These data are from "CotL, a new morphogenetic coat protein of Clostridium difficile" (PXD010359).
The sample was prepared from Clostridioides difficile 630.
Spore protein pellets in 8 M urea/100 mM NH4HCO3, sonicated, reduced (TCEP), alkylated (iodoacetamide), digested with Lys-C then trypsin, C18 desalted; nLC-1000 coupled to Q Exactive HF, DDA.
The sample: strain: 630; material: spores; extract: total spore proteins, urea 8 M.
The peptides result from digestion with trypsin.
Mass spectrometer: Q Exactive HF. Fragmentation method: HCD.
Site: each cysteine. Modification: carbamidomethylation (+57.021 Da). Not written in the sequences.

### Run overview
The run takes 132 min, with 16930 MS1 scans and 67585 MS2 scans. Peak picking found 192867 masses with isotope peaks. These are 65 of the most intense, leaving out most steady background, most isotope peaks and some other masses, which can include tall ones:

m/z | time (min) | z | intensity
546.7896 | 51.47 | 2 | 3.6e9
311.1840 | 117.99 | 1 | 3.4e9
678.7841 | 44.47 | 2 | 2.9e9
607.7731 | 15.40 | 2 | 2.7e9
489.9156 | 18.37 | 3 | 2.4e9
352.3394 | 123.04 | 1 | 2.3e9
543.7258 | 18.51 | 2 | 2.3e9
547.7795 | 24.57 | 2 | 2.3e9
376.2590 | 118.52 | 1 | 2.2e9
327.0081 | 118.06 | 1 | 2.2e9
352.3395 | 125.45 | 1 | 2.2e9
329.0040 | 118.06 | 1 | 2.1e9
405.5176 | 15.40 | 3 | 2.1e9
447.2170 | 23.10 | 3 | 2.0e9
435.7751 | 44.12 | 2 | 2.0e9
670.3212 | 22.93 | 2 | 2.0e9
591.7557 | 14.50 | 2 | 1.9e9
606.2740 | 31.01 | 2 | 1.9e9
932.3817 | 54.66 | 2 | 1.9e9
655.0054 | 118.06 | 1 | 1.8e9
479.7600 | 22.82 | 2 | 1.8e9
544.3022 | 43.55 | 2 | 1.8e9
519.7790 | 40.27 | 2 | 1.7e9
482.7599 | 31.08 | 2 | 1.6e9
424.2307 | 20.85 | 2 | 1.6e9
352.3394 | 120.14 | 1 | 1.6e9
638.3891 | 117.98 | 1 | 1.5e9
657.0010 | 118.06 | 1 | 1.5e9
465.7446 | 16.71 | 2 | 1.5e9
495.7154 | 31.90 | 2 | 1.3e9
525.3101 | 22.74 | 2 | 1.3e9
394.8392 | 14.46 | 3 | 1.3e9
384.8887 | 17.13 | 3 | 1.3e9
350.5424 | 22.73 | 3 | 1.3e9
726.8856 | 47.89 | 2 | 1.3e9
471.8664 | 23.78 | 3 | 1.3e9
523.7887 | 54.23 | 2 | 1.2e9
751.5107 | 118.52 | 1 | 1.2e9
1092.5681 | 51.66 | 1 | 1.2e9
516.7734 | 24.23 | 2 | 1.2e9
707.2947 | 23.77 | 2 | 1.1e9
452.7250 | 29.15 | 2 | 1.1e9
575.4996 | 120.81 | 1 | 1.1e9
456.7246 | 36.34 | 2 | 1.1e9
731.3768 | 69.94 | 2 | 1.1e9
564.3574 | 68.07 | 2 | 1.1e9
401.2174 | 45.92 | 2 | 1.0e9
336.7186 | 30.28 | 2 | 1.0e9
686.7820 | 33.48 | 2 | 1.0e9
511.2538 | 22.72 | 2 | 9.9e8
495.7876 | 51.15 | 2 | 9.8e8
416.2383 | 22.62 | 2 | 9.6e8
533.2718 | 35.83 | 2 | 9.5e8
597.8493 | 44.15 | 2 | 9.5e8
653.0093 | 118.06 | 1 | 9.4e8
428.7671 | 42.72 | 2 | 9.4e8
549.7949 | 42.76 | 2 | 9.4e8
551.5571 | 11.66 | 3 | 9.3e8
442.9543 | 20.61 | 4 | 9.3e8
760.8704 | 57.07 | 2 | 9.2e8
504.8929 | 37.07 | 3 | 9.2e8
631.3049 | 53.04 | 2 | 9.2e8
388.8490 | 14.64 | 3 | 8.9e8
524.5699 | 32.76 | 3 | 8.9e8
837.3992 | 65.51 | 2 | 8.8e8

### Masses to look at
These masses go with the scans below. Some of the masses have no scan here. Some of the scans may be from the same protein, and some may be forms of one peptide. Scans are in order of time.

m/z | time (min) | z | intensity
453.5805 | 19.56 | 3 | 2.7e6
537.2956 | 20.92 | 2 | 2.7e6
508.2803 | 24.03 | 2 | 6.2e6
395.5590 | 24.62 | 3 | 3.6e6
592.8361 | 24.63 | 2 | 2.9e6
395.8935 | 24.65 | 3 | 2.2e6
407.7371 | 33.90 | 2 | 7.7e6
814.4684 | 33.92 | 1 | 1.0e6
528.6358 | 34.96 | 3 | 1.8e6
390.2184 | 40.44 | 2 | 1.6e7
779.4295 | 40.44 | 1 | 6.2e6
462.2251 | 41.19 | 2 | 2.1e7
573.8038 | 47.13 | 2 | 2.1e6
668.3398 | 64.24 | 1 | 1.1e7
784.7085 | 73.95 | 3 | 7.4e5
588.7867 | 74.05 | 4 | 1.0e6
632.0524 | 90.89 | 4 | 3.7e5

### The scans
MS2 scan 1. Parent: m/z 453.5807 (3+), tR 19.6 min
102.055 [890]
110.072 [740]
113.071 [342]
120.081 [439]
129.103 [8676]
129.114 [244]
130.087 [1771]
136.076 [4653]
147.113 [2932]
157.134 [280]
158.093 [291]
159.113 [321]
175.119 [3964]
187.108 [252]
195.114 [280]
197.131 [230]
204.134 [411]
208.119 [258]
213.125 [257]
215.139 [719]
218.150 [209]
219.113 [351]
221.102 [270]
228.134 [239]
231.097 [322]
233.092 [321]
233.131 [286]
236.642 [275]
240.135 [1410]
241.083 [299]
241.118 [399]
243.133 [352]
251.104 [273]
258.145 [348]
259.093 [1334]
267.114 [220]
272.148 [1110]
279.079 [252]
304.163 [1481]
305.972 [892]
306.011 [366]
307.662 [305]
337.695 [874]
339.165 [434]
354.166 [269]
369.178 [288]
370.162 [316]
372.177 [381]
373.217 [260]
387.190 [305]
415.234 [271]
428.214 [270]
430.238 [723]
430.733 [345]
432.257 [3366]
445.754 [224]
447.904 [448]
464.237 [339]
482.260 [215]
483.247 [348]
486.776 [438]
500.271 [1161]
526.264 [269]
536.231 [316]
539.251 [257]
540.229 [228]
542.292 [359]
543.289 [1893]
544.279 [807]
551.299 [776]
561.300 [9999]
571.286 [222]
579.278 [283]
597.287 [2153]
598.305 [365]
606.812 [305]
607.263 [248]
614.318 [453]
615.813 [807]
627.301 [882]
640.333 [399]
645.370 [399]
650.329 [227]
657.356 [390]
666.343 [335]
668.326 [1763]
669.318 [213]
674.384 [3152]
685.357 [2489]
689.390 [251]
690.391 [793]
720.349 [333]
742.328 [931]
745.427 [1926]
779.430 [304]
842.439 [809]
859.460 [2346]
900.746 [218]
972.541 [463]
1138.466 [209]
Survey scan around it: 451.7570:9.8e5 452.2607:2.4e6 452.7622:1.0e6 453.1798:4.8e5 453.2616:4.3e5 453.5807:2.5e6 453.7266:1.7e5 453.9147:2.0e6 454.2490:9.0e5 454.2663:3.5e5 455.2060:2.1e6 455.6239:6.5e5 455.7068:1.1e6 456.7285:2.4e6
Peak annotations:
- 102.055: Imm-E
- 129.114: Imm-R
- 158.093: y1-NH3
- 175.119: y1
- 208.119: y3-NH3^2
- 215.139: internal EI-CO
- 228.134: internal IN
- 231.097: internal EE-CO
- 240.135: b2-H2O
- 241.083: internal EE-H2O
- 241.118: b2-NH3
- 243.133: internal EI
- 258.145: b2
- 259.093: internal EE
- 272.148: y4-H2O^2
- 304.163: y2
- 307.662: b5^2
- 337.695: y5^2
- 354.166: internal EEI-H2O
- 369.178: b3-H2O
- 370.162: b3-NH3
- 372.177: internal EEI
- 373.217: y6^2
- 387.190: b3
- 415.234: y3-NH3
- 428.214: internal EINA
- 430.238: y7^2
- 432.257: y3
- 447.904: precursor-NH3^3
- 464.237: b8^2
- 482.260: b4-H2O
- 483.247: b4-NH3
- 486.776: y8^2
- 500.271: b4
- 542.292: y9-H2O^2
- 543.289: y4-H2O
- 544.279: y4-NH3
- 551.299: y9^2
- 561.300: y4
- 597.287: b5-NH3
- 606.812: y10-H2O^2
- 614.318: b5
- 615.813: y10^2
- 657.356: y5-NH3
- 668.326: b6-NH3
- 674.384: y5
- 685.357: b6
- 745.427: y6
- 842.439: y7-NH3
- 859.460: y7
- 972.541: y8
Candidate: KEEINAIEKER
Confidence: secure

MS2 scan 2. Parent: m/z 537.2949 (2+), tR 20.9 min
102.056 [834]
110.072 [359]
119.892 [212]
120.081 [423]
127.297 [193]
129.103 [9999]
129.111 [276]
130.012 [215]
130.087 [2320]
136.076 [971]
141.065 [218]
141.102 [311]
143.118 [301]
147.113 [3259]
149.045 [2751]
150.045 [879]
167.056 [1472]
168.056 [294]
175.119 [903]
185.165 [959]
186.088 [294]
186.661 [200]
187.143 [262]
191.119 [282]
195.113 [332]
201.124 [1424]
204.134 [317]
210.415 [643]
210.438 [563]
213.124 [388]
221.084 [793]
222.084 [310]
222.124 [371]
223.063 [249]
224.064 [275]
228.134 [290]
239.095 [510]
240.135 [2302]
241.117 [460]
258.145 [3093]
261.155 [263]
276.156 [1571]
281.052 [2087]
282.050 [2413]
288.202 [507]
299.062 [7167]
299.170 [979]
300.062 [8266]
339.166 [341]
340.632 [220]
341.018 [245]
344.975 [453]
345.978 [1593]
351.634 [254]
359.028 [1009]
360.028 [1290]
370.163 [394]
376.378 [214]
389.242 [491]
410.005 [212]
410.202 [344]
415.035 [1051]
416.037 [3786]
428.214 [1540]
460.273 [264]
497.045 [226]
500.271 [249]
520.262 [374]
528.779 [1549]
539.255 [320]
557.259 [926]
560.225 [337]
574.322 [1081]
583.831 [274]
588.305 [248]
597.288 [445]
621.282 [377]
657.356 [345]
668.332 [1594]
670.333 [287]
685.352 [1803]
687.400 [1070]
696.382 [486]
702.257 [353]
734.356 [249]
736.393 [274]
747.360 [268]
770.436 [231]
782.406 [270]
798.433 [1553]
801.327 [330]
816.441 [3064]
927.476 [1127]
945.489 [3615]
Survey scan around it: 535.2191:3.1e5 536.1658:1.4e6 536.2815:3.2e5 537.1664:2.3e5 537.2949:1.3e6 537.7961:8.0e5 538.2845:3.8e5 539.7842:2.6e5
Against scan 1, the neutral mass is about 285.15 Da lighter. The peaks in common include scan 1's b2, b4 and b6. Moved by the same mass: scan 1's y3 to 147.113 (y1 here), y4 to 276.156 (y2 here), y5 to 389.242 (y3 here), y6 to 460.273 (y4 here), y7 to 574.322 (y5 here).
Peak annotations:
- 102.056: Imm-E
- 129.103: y1-H2O
- 130.087: y1-NH3
- 147.113: y1
- 240.135: b2-H2O
- 241.117: b2-NH3
- 258.145: b2
- 276.156: y2
- 299.170: internal INA
- 370.163: b3-NH3
- 389.242: y3
- 428.214: internal EINA
- 460.273: y4
- 500.271: b4
- 528.779: precursor-NH3^2
- 574.322: y5
- 597.288: b5-NH3
- 657.356: a6
- 668.332: b6-NH3
- 685.352: b6
- 687.400: y6
- 770.436: a7
- 798.433: b7
- 816.441: y7
- 927.476: b8
- 945.489: y8
Candidate: KEEINAIEK
Confidence: secure

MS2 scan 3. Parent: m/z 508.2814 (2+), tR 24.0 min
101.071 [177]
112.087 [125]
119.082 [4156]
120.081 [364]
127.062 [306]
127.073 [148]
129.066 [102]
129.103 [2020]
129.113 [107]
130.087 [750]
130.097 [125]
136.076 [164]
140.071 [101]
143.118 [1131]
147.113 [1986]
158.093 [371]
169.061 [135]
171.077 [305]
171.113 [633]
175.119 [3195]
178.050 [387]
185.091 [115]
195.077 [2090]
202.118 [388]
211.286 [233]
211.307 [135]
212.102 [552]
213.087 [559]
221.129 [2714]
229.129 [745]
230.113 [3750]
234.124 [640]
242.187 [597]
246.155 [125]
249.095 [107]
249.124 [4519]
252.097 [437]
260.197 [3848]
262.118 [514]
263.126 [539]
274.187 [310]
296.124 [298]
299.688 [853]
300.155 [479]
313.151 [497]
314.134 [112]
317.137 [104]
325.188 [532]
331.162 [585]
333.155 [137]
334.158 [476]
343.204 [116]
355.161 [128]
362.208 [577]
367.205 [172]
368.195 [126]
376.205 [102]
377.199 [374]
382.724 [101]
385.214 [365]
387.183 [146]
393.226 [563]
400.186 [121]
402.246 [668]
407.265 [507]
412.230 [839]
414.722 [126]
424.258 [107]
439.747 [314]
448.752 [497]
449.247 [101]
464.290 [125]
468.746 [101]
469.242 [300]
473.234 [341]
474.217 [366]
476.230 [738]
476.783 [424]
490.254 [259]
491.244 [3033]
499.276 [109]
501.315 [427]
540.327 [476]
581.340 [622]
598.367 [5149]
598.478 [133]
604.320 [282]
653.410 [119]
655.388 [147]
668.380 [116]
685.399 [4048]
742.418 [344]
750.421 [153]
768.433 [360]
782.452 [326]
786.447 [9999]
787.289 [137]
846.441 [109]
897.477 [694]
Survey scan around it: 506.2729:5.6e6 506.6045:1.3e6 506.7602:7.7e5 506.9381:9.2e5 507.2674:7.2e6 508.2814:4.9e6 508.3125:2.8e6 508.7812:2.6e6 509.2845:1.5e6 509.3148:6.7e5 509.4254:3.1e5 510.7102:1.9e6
Peak annotations:
- 101.071: Imm-Q
- 112.087: Imm-R-NH3
- 129.113: Imm-R
- 158.093: y1-NH3
- 175.119: y1
- 185.091: internal SP
- 202.118: a2
- 212.102: b2-H2O
- 213.087: b2-NH3
- 230.113: b2
- 274.187: y2
- 299.688: y5^2
- 313.151: b3-H2O
- 314.134: b3-NH3
- 325.188: internal PVQ
- 331.162: b3
- 343.204: y6^2
- 400.186: b4-H2O
- 402.246: y3
- 424.258: internal PVQV
- 448.752: y8-H2O^2
- 449.247: y8-NH3^2
- 499.276: precursor-H2O^2
- 501.315: y4
- 581.340: y5-NH3
- 598.367: y5
- 685.399: y6
- 768.433: y7-H2O
- 786.447: y7
- 897.477: y8-NH3
Candidate: TQTSPVQVR
Confidence: secure

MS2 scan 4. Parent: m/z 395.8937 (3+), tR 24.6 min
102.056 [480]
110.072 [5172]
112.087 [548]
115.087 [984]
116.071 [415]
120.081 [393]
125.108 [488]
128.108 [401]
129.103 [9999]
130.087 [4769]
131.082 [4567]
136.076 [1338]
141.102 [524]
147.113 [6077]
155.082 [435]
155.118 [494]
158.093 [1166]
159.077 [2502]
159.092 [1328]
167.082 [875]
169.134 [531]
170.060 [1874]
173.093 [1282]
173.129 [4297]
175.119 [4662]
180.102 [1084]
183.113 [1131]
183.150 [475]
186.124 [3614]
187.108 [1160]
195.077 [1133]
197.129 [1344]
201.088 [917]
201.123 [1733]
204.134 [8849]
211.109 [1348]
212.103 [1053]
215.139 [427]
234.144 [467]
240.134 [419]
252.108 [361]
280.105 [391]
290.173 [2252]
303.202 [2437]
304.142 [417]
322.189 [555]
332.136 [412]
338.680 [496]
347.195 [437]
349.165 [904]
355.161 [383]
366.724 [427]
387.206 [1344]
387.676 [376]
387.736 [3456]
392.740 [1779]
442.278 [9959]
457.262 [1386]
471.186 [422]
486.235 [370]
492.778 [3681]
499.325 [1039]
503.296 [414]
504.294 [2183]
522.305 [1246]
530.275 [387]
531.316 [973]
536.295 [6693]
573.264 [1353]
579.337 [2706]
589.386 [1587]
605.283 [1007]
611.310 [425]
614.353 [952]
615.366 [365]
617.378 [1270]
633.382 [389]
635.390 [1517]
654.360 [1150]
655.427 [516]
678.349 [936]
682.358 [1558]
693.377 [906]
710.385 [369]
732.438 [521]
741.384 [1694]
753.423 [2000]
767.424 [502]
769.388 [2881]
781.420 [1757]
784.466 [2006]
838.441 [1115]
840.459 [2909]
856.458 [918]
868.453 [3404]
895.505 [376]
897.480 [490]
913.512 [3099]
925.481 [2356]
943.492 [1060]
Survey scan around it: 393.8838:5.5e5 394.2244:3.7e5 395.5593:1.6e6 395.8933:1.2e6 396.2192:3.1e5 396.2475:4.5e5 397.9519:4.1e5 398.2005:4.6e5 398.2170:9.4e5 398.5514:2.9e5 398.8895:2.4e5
Peak annotations:
- 102.056: Imm-E
- 112.087: Imm-R-NH3
- 129.103: y1-H2O
- 130.087: y1-NH3
- 147.113: y1
- 173.129: a2
- 183.113: b2-H2O
- 186.124: y2-H2O
- 187.108: y2-NH3
- 201.123: b2
- 204.134: y2
- 303.202: y3
- 392.740: y7^2
- 457.262: y8^2
- 486.235: internal AEER
- 492.778: y9^2
- 499.325: y5
- 536.295: y10^2
- 655.427: y6
- 784.466: y7
- 895.505: y8-H2O
- 913.512: y8
Candidate: LSAEERPVVGK with an M+1 precursor
Confidence: secure

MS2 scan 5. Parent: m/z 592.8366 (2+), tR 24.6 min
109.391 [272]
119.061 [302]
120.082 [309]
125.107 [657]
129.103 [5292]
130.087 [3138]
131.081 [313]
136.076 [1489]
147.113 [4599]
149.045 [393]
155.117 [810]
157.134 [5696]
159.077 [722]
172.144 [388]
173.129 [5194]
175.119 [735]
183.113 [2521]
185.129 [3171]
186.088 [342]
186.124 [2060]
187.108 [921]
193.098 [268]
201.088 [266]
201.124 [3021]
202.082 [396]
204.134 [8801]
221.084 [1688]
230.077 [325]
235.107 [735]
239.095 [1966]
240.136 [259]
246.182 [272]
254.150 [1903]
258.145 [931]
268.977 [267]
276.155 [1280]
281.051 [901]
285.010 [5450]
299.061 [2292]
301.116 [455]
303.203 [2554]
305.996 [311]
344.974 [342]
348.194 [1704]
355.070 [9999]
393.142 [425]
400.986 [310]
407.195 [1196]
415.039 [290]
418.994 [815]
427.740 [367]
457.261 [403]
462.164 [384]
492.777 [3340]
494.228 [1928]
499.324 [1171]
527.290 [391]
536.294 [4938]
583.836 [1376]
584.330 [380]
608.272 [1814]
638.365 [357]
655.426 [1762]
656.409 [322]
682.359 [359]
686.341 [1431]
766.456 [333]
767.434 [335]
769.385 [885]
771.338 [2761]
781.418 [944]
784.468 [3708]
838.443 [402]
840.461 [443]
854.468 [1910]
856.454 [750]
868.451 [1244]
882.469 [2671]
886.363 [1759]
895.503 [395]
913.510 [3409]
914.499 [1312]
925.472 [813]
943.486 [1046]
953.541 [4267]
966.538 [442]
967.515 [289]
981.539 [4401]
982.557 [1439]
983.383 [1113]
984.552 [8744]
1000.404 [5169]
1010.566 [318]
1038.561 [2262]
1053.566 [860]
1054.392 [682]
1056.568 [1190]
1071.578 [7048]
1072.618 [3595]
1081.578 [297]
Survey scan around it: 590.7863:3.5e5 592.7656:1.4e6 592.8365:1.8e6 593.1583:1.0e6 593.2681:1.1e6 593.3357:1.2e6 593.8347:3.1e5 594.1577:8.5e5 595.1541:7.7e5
Peak annotations:
- 129.103: y1-H2O
- 130.087: y1-NH3
- 131.081: internal SA-CO
- 147.113: y1
- 159.077: internal SA
- 173.129: a2
- 183.113: b2-H2O
- 186.124: y2-H2O
- 187.108: y2-NH3
- 201.088: internal AE
- 201.124: b2
- 204.134: y2
- 254.150: b3-H2O
- 303.203: y3
- 457.261: y8^2
- 492.777: y9^2
- 499.324: y5
- 527.290: y10-H2O^2
- 536.294: y10^2
- 583.836: precursor-H2O^2
- 655.426: y6
- 686.341: b6
- 766.456: y7-H2O
- 784.468: y7
- 854.468: a8
- 882.469: b8
- 895.503: y8-H2O
- 913.510: y8
- 953.541: a9
- 966.538: y9-H2O
- 967.515: y9-NH3
- 981.539: b9
- 984.552: y9
- 1010.566: a10
- 1038.561: b10
- 1053.566: y10-H2O
- 1071.578: y10
Candidate: LSAEERPVVGK
Confidence: secure
Apparently also in the isolation window: IANDYNSMEK/2 at m/z 592.76, with b2 185.129, y2 276.155, y3 407.195, y4 494.228, y5 608.272, y6 771.338, y7 886.363, y8 1000.404

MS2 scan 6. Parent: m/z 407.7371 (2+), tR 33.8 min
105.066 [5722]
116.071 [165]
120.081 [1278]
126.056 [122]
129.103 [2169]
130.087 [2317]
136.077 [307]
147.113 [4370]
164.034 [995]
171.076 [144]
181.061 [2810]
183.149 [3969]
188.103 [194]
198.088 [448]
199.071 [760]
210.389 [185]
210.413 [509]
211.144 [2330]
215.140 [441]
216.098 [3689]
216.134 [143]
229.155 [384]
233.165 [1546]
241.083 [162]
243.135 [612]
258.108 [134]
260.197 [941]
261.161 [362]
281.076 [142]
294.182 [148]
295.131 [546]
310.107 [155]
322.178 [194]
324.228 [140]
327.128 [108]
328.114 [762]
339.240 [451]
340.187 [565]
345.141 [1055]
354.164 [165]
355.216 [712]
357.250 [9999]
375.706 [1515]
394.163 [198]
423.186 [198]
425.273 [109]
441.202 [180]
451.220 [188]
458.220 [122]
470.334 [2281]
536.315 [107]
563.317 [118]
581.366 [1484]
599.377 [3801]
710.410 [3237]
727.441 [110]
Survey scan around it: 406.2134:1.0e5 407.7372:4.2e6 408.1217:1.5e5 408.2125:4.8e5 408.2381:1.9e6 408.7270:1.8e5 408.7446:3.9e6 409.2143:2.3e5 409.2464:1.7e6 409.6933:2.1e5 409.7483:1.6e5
Peak annotations:
- 129.103: y1-H2O
- 130.087: y1-NH3
- 147.113: y1
- 183.149: internal LP-CO
- 188.103: a2
- 198.088: b2-H2O
- 199.071: b2-NH3
- 211.144: internal LP
- 215.140: internal EL-CO
- 216.098: b2
- 243.135: internal EL
- 258.108: internal QE
- 260.197: y2
- 322.178: internal ELP-H2O
- 324.228: internal LPI
- 327.128: b3-H2O
- 328.114: b3-NH3
- 339.240: y3-H2O
- 340.187: internal ELP
- 345.141: b3
- 355.216: y6-H2O^2
- 357.250: y3
- 441.202: b4-NH3
- 458.220: b4
- 470.334: y4
- 581.366: y5-H2O
- 599.377: y5
- 710.410: y6-NH3
- 727.441: y6
Candidate: SQELPIK
Confidence: secure

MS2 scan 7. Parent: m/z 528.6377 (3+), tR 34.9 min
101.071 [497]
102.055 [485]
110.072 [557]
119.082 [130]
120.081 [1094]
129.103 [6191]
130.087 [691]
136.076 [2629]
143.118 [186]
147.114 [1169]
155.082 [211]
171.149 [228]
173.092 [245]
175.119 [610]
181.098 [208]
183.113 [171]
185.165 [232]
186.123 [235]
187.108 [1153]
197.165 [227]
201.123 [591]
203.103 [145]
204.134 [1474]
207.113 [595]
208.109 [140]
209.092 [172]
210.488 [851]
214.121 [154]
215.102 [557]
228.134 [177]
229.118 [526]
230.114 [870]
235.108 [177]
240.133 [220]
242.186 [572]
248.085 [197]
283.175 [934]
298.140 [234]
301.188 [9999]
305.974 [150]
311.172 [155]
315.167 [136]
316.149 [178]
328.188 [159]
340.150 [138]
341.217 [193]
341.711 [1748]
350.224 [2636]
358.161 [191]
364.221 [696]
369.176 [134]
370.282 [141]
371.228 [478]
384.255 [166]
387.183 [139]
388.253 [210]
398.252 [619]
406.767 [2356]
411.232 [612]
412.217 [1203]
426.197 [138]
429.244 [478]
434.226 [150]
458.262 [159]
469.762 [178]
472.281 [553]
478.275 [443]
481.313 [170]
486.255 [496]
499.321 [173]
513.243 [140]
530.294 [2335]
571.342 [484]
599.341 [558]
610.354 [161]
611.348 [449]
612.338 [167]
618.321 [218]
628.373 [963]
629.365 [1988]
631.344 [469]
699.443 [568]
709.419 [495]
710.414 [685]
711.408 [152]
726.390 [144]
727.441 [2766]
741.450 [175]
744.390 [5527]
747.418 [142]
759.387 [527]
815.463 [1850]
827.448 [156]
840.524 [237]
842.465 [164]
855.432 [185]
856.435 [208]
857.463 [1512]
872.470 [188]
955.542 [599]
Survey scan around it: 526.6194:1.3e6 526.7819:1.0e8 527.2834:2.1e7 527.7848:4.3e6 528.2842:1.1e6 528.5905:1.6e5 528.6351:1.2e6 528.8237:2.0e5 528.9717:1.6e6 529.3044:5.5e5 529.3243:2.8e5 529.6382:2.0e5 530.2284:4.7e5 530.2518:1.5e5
Peak annotations:
- 101.071: Imm-Q
- 102.055: Imm-E
- 129.103: y1-H2O
- 130.087: y1-NH3
- 147.114: y1
- 155.082: internal PG
- 183.113: internal VT-H2O
- 186.123: y2-H2O
- 187.108: y2-NH3
- 201.123: internal VT
- 204.134: y2
- 215.102: internal DV
- 229.118: internal EV
- 230.114: internal TQ
- 242.186: b2
- 283.175: y3-H2O
- 298.140: internal DVT-H2O
- 301.188: y3
- 316.149: internal DVT
- 328.188: internal VID
- 340.150: internal EEV-H2O
- 358.161: internal EEV
- 364.221: b6^2
- 370.282: b3
- 371.228: internal LKE
- 411.232: y4-H2O
- 412.217: y4-NH3
- 429.244: y4
- 469.762: b8-NH3^2
- 478.275: b8^2
- 481.313: b4-H2O
- 486.255: internal KEEV
- 499.321: b4
- 530.294: y5
- 610.354: b5-H2O
- 611.348: b5-NH3
- 612.338: y6-NH3
- 628.373: b5
- 629.365: y6
- 699.443: a6
- 709.419: b6-H2O
- 710.414: b6-NH3
- 726.390: y7-H2O
- 727.441: b6
- 744.390: y7
- 840.524: b7
- 857.463: y8
- 955.542: b8
Candidate: KLKEEVIDVTQPGK
Confidence: secure

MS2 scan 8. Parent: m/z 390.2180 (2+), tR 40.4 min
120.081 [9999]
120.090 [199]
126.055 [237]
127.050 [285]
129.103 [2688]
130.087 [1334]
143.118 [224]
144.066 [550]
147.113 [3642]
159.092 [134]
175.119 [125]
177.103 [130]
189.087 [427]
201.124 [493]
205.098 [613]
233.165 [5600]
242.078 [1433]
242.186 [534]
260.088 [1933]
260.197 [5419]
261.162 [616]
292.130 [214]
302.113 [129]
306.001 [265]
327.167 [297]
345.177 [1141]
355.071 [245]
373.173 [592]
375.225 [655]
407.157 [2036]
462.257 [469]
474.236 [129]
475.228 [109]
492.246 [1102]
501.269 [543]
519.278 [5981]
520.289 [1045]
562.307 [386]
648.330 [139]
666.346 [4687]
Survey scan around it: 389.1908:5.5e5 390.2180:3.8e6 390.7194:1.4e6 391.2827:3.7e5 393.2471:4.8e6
Peak annotations:
- 120.081: Imm-F
- 129.103: y1-H2O
- 130.087: y1-NH3
- 147.113: y1
- 177.103: internal FG-CO
- 205.098: internal FG
- 233.165: a2
- 242.078: internal GSD-H2O
- 242.186: y2-H2O
- 260.088: internal GSD
- 260.197: y2
- 261.162: b2
- 292.130: internal FGS
- 373.173: internal GSDI
- 375.225: y3
- 407.157: internal FGSD
- 462.257: y4
- 501.269: y5-H2O
- 519.278: y5
- 648.330: y6-H2O
- 666.346: y6
Candidate: LFGSDIK
Confidence: secure

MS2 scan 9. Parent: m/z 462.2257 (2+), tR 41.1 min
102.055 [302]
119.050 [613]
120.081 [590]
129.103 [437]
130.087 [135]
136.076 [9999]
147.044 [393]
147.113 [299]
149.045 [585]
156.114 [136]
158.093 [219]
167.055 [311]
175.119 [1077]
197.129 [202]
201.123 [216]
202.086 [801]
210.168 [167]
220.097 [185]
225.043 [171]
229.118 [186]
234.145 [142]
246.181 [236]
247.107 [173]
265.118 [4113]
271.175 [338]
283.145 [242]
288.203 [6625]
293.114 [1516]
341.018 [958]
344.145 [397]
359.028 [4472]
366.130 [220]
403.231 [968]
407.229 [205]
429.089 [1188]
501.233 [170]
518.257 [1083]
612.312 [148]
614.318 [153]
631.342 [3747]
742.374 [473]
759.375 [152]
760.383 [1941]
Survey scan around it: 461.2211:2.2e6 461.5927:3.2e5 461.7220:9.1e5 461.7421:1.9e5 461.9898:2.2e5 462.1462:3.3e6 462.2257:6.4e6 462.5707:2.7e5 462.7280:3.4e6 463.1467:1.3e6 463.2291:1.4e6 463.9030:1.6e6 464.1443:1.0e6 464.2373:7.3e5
Peak annotations:
- 102.055: Imm-E
- 136.076: Imm-Y
- 158.093: y1-NH3
- 175.119: y1
- 201.123: internal ID-CO
- 229.118: internal ID
- 265.118: a2
- 271.175: y2-NH3
- 288.203: y2
- 293.114: b2
- 344.145: internal IDD
- 403.231: y3
- 501.233: y4-NH3
- 518.257: y4
- 614.318: y5-NH3
- 631.342: y5
- 742.374: y6-H2O
- 760.383: y6
Candidate: YEIDDIR
Confidence: secure

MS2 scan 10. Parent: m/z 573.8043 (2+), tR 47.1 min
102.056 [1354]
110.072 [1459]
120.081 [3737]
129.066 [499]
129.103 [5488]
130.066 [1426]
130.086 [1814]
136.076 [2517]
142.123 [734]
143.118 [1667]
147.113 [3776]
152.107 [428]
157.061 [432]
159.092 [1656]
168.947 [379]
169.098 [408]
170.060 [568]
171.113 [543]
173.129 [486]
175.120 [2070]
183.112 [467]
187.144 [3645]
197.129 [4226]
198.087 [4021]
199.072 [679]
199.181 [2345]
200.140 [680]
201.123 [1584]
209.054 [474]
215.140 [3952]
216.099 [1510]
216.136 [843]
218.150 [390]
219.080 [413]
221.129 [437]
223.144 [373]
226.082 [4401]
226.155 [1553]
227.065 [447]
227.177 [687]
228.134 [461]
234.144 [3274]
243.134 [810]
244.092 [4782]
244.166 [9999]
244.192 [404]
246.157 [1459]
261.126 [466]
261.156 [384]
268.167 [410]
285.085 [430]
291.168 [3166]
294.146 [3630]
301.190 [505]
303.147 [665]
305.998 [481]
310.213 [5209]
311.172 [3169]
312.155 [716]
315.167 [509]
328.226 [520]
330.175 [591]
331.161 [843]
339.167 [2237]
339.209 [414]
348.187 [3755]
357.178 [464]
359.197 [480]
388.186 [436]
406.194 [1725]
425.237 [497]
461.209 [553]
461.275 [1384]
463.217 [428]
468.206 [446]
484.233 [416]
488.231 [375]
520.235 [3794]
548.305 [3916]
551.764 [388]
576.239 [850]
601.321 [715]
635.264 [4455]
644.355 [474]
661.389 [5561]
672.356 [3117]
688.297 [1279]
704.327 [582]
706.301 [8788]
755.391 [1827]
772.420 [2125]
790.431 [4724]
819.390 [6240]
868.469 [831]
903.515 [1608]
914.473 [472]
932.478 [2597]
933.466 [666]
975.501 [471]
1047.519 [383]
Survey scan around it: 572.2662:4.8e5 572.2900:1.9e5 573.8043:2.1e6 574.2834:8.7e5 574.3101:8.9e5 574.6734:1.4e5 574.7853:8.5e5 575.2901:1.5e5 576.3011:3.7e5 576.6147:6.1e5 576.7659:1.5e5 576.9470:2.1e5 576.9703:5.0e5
Peak annotations:
- 102.056: a1
- 129.103: y1-H2O
- 130.086: y1-NH3
- 147.113: y1
- 216.099: a2
- 216.136: y2-H2O
- 226.082: b2-H2O
- 227.065: b2-NH3
- 234.144: y2
- 244.092: b2
- 315.167: internal SIN
- 330.175: y3-H2O
- 331.161: y3-NH3
- 339.167: b3-H2O
- 348.187: y3
- 357.178: b3
- 461.275: y4
- 468.206: b4-H2O
- 548.305: y5
- 644.355: y6-NH3
- 661.389: y6
- 772.420: y7-H2O
- 790.431: y7
- 903.515: y8
Candidate: ENIELSINSK
Confidence: secure
Apparently also in the isolation window: GSALM[+15.9949]ALEDPK/2 at m/z 574.29, with y2 244.166, y5 601.321, y6 672.356, y7 819.390, y8 932.478

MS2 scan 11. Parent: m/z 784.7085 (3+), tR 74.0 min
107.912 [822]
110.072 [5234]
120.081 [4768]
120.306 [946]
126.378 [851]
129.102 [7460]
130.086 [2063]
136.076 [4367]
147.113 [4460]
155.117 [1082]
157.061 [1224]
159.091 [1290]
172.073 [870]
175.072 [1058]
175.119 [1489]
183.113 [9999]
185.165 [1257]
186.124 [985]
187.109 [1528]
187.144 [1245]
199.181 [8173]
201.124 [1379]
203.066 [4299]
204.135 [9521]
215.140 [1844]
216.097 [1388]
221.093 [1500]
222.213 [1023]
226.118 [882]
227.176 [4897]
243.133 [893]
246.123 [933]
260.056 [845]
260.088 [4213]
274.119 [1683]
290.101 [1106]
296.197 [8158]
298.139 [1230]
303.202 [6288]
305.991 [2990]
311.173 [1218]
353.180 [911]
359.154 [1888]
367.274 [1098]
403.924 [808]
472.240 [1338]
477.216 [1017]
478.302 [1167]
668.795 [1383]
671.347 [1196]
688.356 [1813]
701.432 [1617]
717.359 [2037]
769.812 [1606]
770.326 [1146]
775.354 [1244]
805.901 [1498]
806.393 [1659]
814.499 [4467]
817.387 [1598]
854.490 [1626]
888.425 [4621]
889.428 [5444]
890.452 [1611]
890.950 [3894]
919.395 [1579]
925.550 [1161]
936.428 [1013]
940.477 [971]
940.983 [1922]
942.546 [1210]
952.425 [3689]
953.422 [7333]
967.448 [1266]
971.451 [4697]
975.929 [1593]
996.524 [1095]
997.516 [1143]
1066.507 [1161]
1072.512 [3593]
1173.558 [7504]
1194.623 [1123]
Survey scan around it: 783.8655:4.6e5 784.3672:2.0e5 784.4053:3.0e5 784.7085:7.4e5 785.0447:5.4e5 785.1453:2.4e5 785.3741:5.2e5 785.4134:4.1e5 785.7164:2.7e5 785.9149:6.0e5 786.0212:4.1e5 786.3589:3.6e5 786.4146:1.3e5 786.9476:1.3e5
Peak annotations:
- 110.072: Imm-H
- 120.081: Imm-F
- 129.102: y1-H2O
- 130.086: y1-NH3
- 147.113: y1
- 175.072: a2
- 186.124: y2-H2O
- 187.109: y2-NH3
- 203.066: b2
- 204.135: y2
- 290.101: b3
- 303.202: y3
- 701.432: y7
- 717.359: y20^3
- 769.812: b14^2
- 814.499: y8
- 890.452: y16^2
- 919.395: b17^2
- 925.550: y9-NH3
- 942.546: y9
- 975.929: b18^2
- 1066.507: b20-NH3^2
Candidate: SDSPDATHSPMFHQIEGLVVGK
Confidence: probable

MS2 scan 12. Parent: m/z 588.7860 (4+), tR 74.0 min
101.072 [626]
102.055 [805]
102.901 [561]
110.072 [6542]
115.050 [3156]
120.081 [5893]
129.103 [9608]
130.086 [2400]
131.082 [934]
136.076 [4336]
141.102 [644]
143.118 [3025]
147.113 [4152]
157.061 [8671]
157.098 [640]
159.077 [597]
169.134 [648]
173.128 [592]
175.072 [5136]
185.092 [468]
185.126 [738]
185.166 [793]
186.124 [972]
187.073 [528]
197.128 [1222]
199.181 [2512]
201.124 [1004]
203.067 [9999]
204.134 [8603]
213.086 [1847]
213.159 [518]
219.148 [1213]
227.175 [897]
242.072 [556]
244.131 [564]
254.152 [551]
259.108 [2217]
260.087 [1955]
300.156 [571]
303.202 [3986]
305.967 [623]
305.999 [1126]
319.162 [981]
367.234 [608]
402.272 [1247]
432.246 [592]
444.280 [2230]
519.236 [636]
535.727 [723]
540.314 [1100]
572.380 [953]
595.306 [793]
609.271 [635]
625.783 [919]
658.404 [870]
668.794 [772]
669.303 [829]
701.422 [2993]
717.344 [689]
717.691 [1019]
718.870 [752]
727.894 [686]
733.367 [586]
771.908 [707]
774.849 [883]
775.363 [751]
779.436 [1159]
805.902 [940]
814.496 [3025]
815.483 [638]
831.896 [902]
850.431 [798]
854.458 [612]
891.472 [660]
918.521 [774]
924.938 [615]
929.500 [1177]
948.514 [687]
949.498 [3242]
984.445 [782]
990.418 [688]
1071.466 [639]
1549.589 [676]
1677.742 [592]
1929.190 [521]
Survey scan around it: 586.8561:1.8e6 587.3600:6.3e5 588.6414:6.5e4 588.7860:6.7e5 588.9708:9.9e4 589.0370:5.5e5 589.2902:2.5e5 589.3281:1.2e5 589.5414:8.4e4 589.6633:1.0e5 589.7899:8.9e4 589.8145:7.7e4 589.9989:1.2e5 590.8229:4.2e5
The same neutral mass as scan 11, at another charge and at about the same time. Shared peaks include that scan's b2, y1, y2, y3, y7 and y8.
Peak annotations:
- 101.072: Imm-Q
- 102.055: Imm-E
- 110.072: Imm-H
- 120.081: Imm-F
- 129.103: y1-H2O
- 130.086: y1-NH3
- 147.113: y1
- 175.072: a2
- 186.124: y2-H2O
- 203.067: b2
- 204.134: y2
- 300.156: internal IEG
- 303.202: y3
- 402.272: y4
- 540.314: y10^2
- 572.380: y6
- 701.422: y7
- 727.894: y13^2
- 814.496: y8
Candidate: SDSPDATHSPMFHQIEGLVVGK
Confidence: probable

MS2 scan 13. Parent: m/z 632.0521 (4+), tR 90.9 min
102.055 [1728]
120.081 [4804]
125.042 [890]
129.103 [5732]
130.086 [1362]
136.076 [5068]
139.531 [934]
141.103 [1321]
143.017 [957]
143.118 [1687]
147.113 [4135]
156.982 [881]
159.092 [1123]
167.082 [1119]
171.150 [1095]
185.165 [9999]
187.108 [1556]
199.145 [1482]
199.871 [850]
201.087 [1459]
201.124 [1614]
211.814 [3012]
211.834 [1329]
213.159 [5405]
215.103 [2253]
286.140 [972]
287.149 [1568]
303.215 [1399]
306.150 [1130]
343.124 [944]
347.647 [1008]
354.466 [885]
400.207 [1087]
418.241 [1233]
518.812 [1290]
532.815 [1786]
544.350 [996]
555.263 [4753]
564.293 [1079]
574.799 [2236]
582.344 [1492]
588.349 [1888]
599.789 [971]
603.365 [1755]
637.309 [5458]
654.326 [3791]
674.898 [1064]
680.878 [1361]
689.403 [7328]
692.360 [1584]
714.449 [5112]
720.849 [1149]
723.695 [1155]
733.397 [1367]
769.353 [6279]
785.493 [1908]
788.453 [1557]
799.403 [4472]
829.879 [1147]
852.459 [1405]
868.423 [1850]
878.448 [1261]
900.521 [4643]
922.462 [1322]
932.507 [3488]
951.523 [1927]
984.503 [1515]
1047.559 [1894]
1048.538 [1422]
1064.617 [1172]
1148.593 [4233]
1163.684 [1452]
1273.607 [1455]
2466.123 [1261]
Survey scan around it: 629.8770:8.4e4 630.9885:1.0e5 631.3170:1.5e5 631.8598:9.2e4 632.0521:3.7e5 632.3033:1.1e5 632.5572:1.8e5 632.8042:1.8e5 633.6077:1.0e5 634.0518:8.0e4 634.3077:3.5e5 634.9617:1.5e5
Peak annotations:
- 102.055: Imm-E
- 120.081: Imm-F
- 129.103: y1-H2O
- 130.086: y1-NH3
- 147.113: y1
- 287.149: b2-NH3
- 400.207: b6^2
- 555.263: y4
- 637.309: b10^2
- 654.326: y5
- 720.849: b12-NH3^2
- 769.353: y6
- 799.403: b6
- 868.423: y7
- 878.448: b7-H2O
- 1273.607: b10
Candidate: FRPHNFPFTEPSAEVDVTCFK
Confidence: probable

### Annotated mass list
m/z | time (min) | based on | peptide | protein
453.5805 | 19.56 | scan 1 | KEEINAIEKER | pheS
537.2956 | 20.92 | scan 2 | KEEINAIEK | pheS
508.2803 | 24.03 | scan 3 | TQTSPVQVR | pheS
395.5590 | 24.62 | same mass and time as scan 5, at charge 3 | LSAEERPVVGK | pheS
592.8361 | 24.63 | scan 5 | LSAEERPVVGK | pheS
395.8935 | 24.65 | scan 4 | LSAEERPVVGK with an M+1 precursor | pheS
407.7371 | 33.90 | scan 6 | SQELPIK | pheS
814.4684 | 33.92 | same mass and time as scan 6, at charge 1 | SQELPIK | pheS
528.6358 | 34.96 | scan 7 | KLKEEVIDVTQPGK | pheS
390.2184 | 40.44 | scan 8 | LFGSDIK | pheS
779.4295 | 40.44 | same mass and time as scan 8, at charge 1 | LFGSDIK | pheS
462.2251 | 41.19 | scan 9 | YEIDDIR | pheS
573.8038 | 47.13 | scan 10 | ENIELSINSK | pheS
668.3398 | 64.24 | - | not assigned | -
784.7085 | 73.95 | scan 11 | SDSPDATHSPMFHQIEGLVVGK | pheS
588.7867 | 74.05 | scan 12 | SDSPDATHSPMFHQIEGLVVGK | pheS
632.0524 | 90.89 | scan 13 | FRPHNFPFTEPSAEVDVTCFK | pheS

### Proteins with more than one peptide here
- Scans 1, 2, 3, 4, 5, 6, 7, 8, 9, 10, 11, 12 and 13: 11 peptides of Phenylalanine--tRNA ligase alpha subunit (pheS, Q189P4). These scans cover residues 49-59, 66-100, 169-177, 181-187, 197-218, 236-242, 245-265 and 320-326 of its 339 residues.